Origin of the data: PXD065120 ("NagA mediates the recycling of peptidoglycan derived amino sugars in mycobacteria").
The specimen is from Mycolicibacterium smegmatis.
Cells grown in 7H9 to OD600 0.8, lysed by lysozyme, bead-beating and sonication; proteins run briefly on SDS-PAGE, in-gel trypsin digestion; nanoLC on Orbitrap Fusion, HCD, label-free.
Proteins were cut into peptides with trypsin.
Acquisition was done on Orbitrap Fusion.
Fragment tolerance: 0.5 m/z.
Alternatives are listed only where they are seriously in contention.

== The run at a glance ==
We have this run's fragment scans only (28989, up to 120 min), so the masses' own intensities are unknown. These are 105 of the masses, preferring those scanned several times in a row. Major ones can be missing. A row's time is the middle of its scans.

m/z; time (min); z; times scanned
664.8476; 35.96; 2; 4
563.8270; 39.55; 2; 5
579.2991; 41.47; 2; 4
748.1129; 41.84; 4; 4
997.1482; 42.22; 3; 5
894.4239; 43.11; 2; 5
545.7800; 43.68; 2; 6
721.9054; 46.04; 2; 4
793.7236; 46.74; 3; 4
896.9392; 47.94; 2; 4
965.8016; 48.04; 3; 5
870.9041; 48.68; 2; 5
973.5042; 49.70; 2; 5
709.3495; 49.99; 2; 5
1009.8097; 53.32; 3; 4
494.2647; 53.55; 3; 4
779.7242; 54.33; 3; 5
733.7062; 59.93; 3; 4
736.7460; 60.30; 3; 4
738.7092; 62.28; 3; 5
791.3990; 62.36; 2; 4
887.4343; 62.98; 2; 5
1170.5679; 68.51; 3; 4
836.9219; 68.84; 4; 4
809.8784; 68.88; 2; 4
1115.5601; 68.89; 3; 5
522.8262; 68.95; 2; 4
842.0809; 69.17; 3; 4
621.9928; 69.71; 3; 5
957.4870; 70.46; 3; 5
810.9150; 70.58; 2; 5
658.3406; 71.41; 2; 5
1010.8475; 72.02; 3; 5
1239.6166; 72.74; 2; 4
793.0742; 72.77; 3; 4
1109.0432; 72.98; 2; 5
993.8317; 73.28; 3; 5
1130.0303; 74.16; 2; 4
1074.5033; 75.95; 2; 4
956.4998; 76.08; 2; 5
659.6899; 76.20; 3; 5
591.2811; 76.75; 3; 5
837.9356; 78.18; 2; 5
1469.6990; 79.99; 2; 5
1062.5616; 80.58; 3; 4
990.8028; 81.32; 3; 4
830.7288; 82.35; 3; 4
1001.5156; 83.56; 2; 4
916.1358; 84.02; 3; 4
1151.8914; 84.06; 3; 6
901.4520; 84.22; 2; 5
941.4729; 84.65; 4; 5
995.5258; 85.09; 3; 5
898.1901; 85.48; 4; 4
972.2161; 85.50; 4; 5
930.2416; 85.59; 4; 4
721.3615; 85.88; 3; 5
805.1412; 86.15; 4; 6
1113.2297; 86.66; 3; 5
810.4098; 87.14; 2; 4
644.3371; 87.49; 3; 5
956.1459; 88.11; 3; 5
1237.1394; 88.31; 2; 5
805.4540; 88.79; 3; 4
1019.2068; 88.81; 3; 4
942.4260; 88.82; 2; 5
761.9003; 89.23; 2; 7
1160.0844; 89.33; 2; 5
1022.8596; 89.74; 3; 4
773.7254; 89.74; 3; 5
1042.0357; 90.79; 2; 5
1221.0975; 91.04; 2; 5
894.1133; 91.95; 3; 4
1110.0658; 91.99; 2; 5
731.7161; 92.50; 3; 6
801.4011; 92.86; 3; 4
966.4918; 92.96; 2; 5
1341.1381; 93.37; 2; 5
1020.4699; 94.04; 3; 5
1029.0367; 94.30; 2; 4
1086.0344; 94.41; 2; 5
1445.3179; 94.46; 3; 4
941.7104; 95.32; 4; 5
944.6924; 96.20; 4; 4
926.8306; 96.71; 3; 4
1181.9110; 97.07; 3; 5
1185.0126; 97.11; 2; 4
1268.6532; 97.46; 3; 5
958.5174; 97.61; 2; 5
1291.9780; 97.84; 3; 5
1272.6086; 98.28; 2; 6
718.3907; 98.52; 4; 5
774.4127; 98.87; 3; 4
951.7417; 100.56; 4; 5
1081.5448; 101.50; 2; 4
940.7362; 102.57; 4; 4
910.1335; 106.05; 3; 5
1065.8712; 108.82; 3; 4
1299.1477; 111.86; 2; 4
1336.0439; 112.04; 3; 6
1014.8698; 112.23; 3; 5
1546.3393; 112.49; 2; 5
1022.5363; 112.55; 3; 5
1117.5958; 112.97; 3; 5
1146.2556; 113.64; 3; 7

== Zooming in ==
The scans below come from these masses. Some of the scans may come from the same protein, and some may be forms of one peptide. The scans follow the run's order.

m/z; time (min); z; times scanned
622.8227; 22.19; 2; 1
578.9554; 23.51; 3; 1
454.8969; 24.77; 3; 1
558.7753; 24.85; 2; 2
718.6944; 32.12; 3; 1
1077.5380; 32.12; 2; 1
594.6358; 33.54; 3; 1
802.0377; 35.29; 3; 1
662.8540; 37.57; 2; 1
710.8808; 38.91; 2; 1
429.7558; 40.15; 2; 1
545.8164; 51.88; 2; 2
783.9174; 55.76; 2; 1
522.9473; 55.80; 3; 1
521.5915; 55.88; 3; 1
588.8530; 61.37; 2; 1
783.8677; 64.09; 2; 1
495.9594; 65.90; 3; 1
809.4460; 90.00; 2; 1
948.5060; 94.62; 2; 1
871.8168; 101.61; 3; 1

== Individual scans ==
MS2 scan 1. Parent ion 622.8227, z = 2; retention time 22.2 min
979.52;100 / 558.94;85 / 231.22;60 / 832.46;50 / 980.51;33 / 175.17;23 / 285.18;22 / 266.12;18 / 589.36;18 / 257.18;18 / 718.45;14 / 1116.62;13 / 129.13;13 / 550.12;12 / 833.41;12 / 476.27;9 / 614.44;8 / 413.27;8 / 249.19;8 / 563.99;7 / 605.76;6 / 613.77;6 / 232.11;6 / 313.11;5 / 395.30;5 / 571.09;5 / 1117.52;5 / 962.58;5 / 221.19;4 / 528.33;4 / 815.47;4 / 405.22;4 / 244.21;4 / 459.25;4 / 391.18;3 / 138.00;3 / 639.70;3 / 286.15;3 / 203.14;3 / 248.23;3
Candidates: {"KHFNELATER": "99%"}
What each peak is: 175.17 y1; 405.22 y3; 476.27 y4; 589.36 y5; 718.45 y6; 832.46 y7; 979.52 y8; 1116.62 y9; 558.94 y9 2+; 266.12 b2; 413.27 b3; 459.25 y4-NH3; 815.47 y7-NH3; 962.58 y8-NH3; 248.23 b2-H2O; 249.19 b2-NH3; 395.30 b3-H2O; 613.77 p-H2O 2+; 833.41 y7 M+1; 980.51 y8 M+1; 1117.52 y9 M+1

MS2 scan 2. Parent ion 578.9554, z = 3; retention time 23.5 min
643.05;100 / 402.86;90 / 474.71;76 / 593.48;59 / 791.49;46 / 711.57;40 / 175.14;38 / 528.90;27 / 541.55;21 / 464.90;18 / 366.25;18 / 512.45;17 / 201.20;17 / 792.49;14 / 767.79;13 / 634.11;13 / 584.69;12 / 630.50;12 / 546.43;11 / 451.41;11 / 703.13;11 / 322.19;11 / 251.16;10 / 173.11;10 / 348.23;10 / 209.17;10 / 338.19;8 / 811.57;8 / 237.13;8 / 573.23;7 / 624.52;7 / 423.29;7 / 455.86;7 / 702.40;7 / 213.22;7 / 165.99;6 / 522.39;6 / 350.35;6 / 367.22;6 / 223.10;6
Candidates: {"LSLHVEHDAGERTDR": "99%"}
What each peak is: 175.14 y1; 402.86 y7 2+; 528.90 y9 2+; 593.48 y10 2+; 643.05 y11 2+; 711.57 y12 2+; 474.71 y12 3+; 767.79 y13 2+; 512.45 y13 3+; 811.57 y14 2+; 541.55 y14 3+; 201.20 b2; 451.41 b4; 702.40 y12-H2O 2+; 173.11 a2; 522.39 a5; 573.23 p-H2O 3+

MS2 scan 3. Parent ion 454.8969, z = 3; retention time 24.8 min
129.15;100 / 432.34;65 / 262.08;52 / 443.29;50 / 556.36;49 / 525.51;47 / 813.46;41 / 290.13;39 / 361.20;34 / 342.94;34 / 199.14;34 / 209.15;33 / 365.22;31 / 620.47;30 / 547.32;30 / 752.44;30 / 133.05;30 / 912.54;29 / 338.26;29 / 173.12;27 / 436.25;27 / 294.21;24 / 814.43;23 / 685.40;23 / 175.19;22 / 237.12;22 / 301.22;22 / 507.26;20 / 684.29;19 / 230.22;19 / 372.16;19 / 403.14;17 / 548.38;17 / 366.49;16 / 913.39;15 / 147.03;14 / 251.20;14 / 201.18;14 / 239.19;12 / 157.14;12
Compared with scan 2, this peptide measures about 372.18 Da lighter. Recurring here: scan 2's b2 and y1. Moved by the same mass, divided by the ion's charge: scan 2's y9 2+ to 342.94 (y6 2+ here), y12 2+ to 525.51 (y9 2+ here).
Candidates: {"LSLHVEHDAGER": "99%"}
What each peak is: 175.19 y1; 361.20 y3; 432.34 y4; 547.32 y5; 684.29 y6; 342.94 y6 2+; 813.46 y7; 912.54 y8; 525.51 y9 2+; 201.18 b2; 157.14 y1-H2O; 173.12 a2; 814.43 y7 M+1; 913.39 y8 M+1

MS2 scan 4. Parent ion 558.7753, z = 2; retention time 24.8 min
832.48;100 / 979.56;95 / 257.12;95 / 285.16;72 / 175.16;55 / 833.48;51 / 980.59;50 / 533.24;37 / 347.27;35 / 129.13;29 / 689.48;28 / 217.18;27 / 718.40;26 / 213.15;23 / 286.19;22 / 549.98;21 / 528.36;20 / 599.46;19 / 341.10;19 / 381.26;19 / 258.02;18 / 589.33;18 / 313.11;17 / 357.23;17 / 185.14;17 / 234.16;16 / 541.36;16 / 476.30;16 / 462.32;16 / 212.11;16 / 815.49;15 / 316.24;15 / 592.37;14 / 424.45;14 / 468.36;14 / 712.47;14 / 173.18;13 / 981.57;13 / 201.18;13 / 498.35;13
Against scan 1, this peptide measures about 128.09 Da lighter. Recurring here: scan 1's y1, y4, y5, y6, y7 and y8. Shifted by that mass: that scan's b3 to 285.16 (b2 here).
Candidates: {"HFNELATER": "99%"}
What each peak is: 175.16 y1; 476.30 y4; 589.33 y5; 718.40 y6; 832.48 y7; 979.56 y8; 285.16 b2; 528.36 b4; 712.47 b6; 381.26 b3-H2O; 257.12 a2; 549.98 p-H2O 2+; 833.48 y7 M+1; 980.59 y8 M+1

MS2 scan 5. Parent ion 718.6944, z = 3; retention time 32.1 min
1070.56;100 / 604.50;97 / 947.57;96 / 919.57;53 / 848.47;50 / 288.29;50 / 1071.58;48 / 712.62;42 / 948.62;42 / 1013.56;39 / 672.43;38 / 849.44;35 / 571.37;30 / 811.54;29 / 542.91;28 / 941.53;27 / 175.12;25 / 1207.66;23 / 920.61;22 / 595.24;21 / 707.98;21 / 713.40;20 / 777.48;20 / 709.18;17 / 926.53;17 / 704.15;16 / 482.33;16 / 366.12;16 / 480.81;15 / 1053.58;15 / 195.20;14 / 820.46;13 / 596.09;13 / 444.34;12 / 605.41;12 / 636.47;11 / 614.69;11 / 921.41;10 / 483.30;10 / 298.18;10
Candidates: {"TDRVSFAAVHGSDVTEVHAR": "99%"}
What each peak is: 175.12 y1; 482.33 y4; 811.54 y7; 926.53 y8; 1013.56 y9; 1070.56 y10; 1207.66 y11; 604.50 y11 2+; 777.48 b7; 848.47 b8; 947.57 b9; 542.91 b10 2+; 571.37 b11 2+; 614.69 b12 2+; 672.43 b13 2+; 1053.58 y10-NH3; 444.34 a4; 820.46 a8; 919.57 a9; 849.44 b8 M+1; 948.62 b9 M+1; 1071.58 y10 M+1

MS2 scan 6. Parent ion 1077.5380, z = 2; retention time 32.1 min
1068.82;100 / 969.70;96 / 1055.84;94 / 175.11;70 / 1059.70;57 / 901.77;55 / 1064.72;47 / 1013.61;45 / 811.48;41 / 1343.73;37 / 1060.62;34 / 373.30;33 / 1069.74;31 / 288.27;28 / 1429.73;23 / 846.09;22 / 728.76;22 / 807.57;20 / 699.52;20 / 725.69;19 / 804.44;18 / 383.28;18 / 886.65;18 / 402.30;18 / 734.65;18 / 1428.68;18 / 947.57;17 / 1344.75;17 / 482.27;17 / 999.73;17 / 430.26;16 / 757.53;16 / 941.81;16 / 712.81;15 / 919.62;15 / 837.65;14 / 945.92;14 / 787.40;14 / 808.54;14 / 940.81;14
Same neutral mass as scan 5, at another charge and at about the same time. Shared peaks include that scan's b9, y1, y4, y7 and y9.
Candidates: {"TDRVSFAAVHGSDVTEVHAR": "90%"}
What each peak is: 175.11 y1; 383.28 y3; 482.27 y4; 811.48 y7; 1013.61 y9; 969.70 y18 2+; 373.30 b3; 947.57 b9; 1343.73 b13; 886.65 b17 2+; 919.62 a9; 1068.82 p-H2O 2+; 1344.75 b13 M+1

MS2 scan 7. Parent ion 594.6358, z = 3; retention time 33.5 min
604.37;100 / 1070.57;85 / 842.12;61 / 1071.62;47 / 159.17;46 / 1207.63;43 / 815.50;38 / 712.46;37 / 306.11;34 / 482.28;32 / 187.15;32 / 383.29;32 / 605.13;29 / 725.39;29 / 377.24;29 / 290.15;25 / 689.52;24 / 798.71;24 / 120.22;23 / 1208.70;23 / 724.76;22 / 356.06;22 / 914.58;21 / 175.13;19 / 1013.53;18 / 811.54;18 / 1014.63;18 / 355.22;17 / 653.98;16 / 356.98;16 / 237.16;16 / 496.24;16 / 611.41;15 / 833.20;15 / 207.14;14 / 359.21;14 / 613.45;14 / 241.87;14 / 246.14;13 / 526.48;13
Relative to scan 5, the neutral mass is about 372.18 Da lighter. Shared peaks include that scan's y1, y4, y7, y9, y11 and y11 2+.
Candidates: {"VSFAAVHGSDVTEVHAR": "99%"}
What each peak is: 175.13 y1; 246.14 y2; 383.29 y3; 482.28 y4; 241.87 y4 2+; 611.41 y5; 811.54 y7; 1013.53 y9; 1207.63 y11; 604.37 y11 2+; 653.98 y12 2+; 689.52 y13 2+; 724.76 y14 2+; 798.71 y15 2+; 842.12 y16 2+; 187.15 b2; 833.20 y16-H2O 2+; 159.17 a2; 377.24 a4; 306.11 a3 or y5 2+; 712.46 y6 or b7; 1070.57 y10 or b11; 120.22 F immonium; 1208.70 y11 M+1

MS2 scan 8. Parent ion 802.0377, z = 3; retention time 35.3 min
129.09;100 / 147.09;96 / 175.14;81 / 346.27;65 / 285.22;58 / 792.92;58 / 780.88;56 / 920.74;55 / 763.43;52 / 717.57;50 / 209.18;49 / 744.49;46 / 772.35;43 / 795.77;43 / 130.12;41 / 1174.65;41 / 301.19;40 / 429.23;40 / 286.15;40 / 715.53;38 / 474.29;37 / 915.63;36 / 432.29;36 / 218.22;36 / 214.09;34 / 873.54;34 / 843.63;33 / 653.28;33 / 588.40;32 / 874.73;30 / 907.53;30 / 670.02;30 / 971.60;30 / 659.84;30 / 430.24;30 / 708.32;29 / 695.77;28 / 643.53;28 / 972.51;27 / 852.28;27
Candidates: {"SSGSFVHLHNHTEYSM(ox)LDGAAK": "99%"}
What each peak is: 218.22 y2; 346.27 y4; 971.60 y9; 670.02 y12 2+; 795.77 y14 2+; 852.28 y15 2+; 920.74 y16 2+; 175.14 b2; 653.28 b12 2+; 717.57 b13 2+; 129.09 y1-H2O; 301.19 b4-H2O; 708.32 b13-H2O 2+; 147.09 y1 or a2

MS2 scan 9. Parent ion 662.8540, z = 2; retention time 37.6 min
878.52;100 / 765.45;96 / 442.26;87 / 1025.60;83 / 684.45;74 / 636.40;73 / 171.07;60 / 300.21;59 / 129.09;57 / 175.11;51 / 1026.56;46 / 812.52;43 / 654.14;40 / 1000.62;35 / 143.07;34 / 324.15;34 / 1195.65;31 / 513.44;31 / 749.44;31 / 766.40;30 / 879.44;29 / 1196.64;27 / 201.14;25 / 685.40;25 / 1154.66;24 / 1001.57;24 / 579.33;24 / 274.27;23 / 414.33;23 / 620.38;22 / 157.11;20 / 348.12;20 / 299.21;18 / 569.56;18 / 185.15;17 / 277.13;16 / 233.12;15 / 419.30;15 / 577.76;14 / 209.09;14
Candidates: {"VAEFLEGHPAVR": "99%"}
What each peak is: 175.11 y1; 274.27 y2; 442.26 y4; 579.33 y5; 636.40 y6; 765.45 y7; 878.52 y8; 1025.60 y9; 513.44 y9 2+; 1154.66 y10; 577.76 y10 2+; 171.07 b2; 300.21 b3; 157.11 y1-H2O; 143.07 a2; 419.30 a4; 654.14 p-H2O 2+; 766.40 y7 M+1; 879.44 y8 M+1; 1026.56 y9 M+1

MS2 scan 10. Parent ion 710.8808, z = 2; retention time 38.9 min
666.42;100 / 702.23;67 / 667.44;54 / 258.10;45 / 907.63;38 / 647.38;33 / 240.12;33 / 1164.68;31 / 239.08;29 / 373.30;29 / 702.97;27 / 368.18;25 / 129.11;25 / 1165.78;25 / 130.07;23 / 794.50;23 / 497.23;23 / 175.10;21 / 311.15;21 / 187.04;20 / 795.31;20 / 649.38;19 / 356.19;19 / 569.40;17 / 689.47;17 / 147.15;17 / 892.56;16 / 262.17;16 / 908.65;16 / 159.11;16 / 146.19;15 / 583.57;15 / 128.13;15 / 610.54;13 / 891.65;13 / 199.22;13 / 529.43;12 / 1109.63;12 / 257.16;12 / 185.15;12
Candidates: {"QQAGELQPPVPTR": "99%"}
What each peak is: 175.10 y1; 373.30 y3; 569.40 y5; 666.42 y6; 794.50 y7; 907.63 y8; 1164.68 y11; 257.16 b2; 356.19 y3-NH3; 649.38 y6-NH3; 239.08 b2-H2O; 240.12 b2-NH3; 311.15 b3-NH3; 368.18 b4-NH3; 497.23 b5-NH3; 702.23 p-H2O 2+; 667.44 y6 M+1; 908.65 y8 M+1; 1165.78 y11 M+1

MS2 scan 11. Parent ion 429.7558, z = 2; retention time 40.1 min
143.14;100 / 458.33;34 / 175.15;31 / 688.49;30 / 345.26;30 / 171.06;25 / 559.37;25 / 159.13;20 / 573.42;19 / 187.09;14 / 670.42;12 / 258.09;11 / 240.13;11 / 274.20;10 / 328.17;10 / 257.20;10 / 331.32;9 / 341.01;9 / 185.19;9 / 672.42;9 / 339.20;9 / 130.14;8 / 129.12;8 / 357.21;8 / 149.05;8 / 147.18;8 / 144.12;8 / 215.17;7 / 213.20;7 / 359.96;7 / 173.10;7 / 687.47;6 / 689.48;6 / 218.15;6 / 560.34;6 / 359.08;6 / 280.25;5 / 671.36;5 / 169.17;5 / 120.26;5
Candidates: {"GLETLAVR": "99%"}
What each peak is: 175.15 y1; 274.20 y2; 345.26 y3; 458.33 y4; 559.37 y5; 280.25 y5 2+; 688.49 y6; 171.06 b2; 257.20 y2-NH3; 328.17 y3-NH3; 670.42 y6-H2O; 143.14 a2; 560.34 y5 M+1; 689.48 y6 M+1

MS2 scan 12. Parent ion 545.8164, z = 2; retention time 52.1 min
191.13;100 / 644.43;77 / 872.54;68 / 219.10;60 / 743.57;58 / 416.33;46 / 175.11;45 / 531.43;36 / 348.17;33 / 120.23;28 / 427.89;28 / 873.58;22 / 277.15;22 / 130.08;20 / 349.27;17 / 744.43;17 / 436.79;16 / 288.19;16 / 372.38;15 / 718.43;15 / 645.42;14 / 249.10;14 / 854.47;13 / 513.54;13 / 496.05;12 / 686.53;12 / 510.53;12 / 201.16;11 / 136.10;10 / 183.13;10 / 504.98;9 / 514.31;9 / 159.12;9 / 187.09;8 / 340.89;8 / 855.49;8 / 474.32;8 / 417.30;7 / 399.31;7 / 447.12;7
Candidates: {"AFEVLDKLR": "99%"}
What each peak is: 175.11 y1; 288.19 y2; 416.33 y3; 531.43 y4; 644.43 y5; 743.57 y6; 372.38 y6 2+; 872.54 y7; 436.79 y7 2+; 510.53 y8 2+; 219.10 b2; 348.17 b3; 447.12 b4; 399.31 y3-NH3; 427.89 y7-H2O 2+; 201.16 b2-H2O; 191.13 a2; 120.23 F immonium; 417.30 y3 M+1; 645.42 y5 M+1; 744.43 y6 M+1; 873.58 y7 M+1

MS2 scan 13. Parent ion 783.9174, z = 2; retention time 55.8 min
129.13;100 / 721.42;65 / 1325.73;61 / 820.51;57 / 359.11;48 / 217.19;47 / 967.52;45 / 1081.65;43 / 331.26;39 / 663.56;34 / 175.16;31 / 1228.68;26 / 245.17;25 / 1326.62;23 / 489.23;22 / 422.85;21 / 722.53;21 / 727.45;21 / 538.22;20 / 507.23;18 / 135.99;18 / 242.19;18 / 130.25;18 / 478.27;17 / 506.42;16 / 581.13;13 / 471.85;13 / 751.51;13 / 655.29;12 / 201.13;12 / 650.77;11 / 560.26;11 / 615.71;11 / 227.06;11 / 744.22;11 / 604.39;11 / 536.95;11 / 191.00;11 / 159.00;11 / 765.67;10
Candidates: {"LKPFNFVSTSDVGR": "99%"}
What each peak is: 175.16 y1; 331.26 y3; 721.42 y7; 820.51 y8; 967.52 y9; 1081.65 y10; 1228.68 y11; 1325.73 y12; 663.56 y12 2+; 727.45 y13 2+; 242.19 b2; 722.53 y7 M+1; 1326.62 y12 M+1

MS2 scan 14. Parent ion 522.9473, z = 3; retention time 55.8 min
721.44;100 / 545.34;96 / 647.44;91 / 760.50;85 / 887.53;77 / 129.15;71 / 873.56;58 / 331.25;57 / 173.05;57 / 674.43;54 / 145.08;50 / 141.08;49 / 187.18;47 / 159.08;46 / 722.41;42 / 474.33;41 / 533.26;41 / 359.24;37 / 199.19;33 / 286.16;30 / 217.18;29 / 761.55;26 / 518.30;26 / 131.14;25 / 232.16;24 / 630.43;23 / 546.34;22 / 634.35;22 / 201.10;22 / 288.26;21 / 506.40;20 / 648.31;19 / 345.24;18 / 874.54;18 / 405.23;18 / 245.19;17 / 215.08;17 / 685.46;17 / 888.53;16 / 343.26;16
Candidates: {"LKPFNFVSTSDVGR": "90%"}
What each peak is: 232.16 y2; 331.25 y3; 533.26 y5; 634.35 y6; 721.44 y7; 215.08 y2-NH3; 722.41 y7 M+1

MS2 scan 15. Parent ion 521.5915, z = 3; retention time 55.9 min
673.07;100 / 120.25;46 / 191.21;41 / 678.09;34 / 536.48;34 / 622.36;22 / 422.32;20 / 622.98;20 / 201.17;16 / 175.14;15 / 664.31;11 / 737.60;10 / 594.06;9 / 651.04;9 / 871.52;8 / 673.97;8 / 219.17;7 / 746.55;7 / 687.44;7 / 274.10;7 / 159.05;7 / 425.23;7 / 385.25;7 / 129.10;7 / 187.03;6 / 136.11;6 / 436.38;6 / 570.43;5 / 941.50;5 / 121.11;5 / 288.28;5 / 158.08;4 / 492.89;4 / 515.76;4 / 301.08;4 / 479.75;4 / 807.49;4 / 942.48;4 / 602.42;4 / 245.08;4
Candidates: {"AFTGDIDRYVYSR": "99%"}
What each peak is: 175.14 y1; 425.23 y3; 687.44 y5; 422.32 y6 2+; 479.75 y7 2+; 536.48 y8 2+; 594.06 y9 2+; 622.36 y10 2+; 673.07 y11 2+; 746.55 y12 2+; 219.17 b2; 651.04 b11 2+; 158.08 y1-NH3; 245.08 y2-NH3; 941.50 y7-NH3; 737.60 y12-H2O 2+; 201.17 b2-H2O; 191.21 a2; 664.31 y11-NH3 2+ or y11-H2O 2+; 515.76 p-H2O 3+; 120.25 F immonium; 136.11 Y immonium

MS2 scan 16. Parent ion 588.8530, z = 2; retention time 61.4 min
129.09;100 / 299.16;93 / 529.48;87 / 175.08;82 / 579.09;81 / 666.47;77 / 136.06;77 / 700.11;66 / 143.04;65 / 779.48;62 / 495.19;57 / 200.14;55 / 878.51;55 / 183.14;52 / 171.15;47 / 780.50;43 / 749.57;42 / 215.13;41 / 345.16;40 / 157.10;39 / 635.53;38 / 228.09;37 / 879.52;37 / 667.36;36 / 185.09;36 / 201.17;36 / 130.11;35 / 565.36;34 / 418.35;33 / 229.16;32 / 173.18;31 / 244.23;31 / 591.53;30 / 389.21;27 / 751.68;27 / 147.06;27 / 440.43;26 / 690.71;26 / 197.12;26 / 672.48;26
Candidates: {"VAQVITFGTIK": "99%"}
What each peak is: 147.06 y1; 418.35 y4; 565.36 y5; 666.47 y6; 779.48 y7; 878.51 y8; 171.15 b2; 299.16 b3; 129.09 y1-H2O; 143.04 a2; 667.36 y6 M+1; 879.52 y8 M+1

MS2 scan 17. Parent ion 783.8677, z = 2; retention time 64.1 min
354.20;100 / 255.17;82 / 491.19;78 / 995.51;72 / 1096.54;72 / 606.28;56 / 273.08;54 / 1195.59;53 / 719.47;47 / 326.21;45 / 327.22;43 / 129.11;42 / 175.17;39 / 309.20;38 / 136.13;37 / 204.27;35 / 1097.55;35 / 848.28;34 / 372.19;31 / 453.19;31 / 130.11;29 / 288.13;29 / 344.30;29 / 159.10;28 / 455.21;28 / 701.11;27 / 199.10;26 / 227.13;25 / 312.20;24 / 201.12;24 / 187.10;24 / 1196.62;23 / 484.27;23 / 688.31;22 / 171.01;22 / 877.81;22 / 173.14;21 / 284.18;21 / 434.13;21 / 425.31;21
Candidates: {"GGGTVVTFELDGDDGK": "99%"}
What each peak is: 204.27 y2; 434.13 y4; 491.19 y5; 606.28 y6; 848.28 y8; 995.51 y9; 1096.54 y10; 1195.59 y11; 273.08 b4; 372.19 b5; 129.11 y1-H2O; 187.10 y2-NH3; 255.17 b4-H2O; 354.20 b5-H2O; 453.19 b6-H2O; 344.30 a5; 719.47 y7 or b8; 1097.55 y10 M+1; 1196.62 y11 M+1

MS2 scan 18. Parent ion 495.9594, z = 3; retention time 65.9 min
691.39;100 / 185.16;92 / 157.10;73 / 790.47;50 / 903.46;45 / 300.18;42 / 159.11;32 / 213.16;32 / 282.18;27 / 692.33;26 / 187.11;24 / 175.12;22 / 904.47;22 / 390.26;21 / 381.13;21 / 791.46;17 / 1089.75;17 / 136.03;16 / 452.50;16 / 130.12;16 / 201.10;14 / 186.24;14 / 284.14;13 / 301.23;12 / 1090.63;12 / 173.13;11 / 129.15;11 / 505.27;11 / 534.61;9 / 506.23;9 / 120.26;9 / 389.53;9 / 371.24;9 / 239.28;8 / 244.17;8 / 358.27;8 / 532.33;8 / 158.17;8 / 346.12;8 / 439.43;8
Candidates: {"ALVLSVLVGEDSKR": "99%"}
What each peak is: 175.12 y1; 390.26 y3; 505.27 y4; 691.39 y6; 346.12 y6 2+; 790.47 y7; 903.46 y8; 452.50 y8 2+; 1089.75 y10; 185.16 b2; 284.14 b3; 389.53 b8-H2O 2+; 157.10 y1-H2O or a2; 692.33 y6 M+1; 791.46 y7 M+1; 904.47 y8 M+1; 1090.63 y10 M+1

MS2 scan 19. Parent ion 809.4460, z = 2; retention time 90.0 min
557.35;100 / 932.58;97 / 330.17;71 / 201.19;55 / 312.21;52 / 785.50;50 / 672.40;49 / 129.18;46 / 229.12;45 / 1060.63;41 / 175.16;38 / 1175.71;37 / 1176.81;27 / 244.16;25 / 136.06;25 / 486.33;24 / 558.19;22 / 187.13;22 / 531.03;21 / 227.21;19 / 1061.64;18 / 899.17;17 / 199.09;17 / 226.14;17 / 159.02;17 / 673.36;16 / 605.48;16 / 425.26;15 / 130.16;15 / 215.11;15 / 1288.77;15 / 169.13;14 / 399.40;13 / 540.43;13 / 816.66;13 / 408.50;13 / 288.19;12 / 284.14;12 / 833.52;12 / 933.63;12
Candidates: {"DLTLDKFIDAPTLR": "99%"}
What each peak is: 175.16 y1; 288.19 y2; 486.33 y4; 557.35 y5; 672.40 y6; 785.50 y7; 932.58 y8; 1060.63 y9; 531.03 y9 2+; 1175.71 y10; 1288.77 y11; 229.12 b2; 330.17 b3; 833.52 b7; 312.21 b3-H2O; 425.26 b4-H2O; 201.19 a2; 540.43 y5-NH3 or b5-H2O; 558.19 y5 M+1; 673.36 y6 M+1; 933.63 y8 M+1; 1176.81 y10 M+1

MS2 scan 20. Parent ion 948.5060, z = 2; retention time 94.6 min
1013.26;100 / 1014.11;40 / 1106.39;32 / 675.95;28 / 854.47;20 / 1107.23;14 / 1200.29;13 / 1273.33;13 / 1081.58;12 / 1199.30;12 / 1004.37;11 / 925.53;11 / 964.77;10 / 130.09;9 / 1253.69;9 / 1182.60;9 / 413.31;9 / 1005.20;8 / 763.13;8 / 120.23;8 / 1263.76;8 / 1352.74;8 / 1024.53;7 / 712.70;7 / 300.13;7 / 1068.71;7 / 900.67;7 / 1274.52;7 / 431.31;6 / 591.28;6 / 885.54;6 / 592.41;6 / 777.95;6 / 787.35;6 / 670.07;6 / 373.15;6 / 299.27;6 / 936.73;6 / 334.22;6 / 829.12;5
Candidates: {"MVLSIVATGVAPGSFYQR": "90%"}
What each peak is: 854.47 y7; 925.53 y8; 1081.58 y10; 1182.60 y11; 1253.69 y12; 1352.74 y13; 431.31 b4; 413.31 b4-H2O; 120.23 F immonium

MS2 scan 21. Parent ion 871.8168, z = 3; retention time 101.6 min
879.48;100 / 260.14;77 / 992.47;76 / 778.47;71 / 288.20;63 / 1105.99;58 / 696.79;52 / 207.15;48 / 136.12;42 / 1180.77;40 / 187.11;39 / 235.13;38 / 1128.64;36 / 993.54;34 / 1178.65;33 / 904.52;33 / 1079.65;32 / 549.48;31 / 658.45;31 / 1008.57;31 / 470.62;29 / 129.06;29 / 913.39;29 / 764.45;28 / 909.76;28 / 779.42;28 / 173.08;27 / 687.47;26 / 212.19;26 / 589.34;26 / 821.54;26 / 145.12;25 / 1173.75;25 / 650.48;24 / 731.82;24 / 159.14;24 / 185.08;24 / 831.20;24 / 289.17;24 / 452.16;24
Candidates: {"TATTLPRPDGAVQTVLLTGATGFLGR": "90%"}
What each peak is: 549.48 y5; 650.48 y6; 778.47 y8; 879.48 y9; 992.47 y10; 1105.99 y11; 831.20 y17 2+; 173.08 b2; 1180.77 b12; 821.54 b8-NH3; 909.76 b18-H2O 2+; 145.12 a2; 779.42 y8 M+1; 993.54 y10 M+1

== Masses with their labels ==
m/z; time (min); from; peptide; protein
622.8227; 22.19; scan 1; KHFNELATER; mps2
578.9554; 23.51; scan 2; LSLHVEHDAGERTDR; mps2
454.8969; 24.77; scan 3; LSLHVEHDAGER; mps2
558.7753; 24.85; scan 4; HFNELATER; mps2
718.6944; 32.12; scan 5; TDRVSFAAVHGSDVTEVHAR; mps2
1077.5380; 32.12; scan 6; TDRVSFAAVHGSDVTEVHAR; mps2
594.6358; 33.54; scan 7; VSFAAVHGSDVTEVHAR; mps2
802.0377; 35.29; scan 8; SSGSFVHLHNHTEYSM(ox)LDGAAK; dnaE1
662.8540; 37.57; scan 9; VAEFLEGHPAVR; metZ
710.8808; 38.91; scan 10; QQAGELQPPVPTR; mps2
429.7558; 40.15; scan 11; GLETLAVR; metZ
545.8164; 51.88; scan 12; AFEVLDKLR; metZ
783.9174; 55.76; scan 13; LKPFNFVSTSDVGR; mps2
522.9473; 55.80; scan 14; LKPFNFVSTSDVGR; mps2
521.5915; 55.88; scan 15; AFTGDIDRYVYSR; metZ
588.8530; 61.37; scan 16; VAQVITFGTIK; dnaE1
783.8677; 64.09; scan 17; GGGTVVTFELDGDDGK; metZ
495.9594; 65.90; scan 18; ALVLSVLVGEDSKR; EcsC protein family protein (A0R2B0)
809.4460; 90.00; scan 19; DLTLDKFIDAPTLR; mps2
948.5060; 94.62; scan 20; MVLSIVATGVAPGSFYQR; mps2
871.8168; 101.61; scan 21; TATTLPRPDGAVQTVLLTGATGFLGR; mps2

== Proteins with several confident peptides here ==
- Scans 1, 2, 3, 4, 5, 6, 7, 10, 13, 14, 19, 20 and 21: 11 peptides of Linear gramicidin synthetase subunit D (mps2, Q3L891). These scans cover residues 2093-2164, 2209-2218, 2284-2297, 2376-2393 and 2502-2514 of its 2559 residues.
- Scans 8 and 16: 2 peptides of DNA polymerase III subunit alpha (dnaE1, I7FDH2). These scans cover residues 8-29 and 450-460 of its 1184 residues.
- Scans 9, 11, 12, 15 and 17: 5 peptides of O-succinylhomoserine sulfhydrylase (metZ, I7FEA6). These scans cover residues 58-70, 266-273, 284-295, 317-332 and 335-343 of its 405 residues.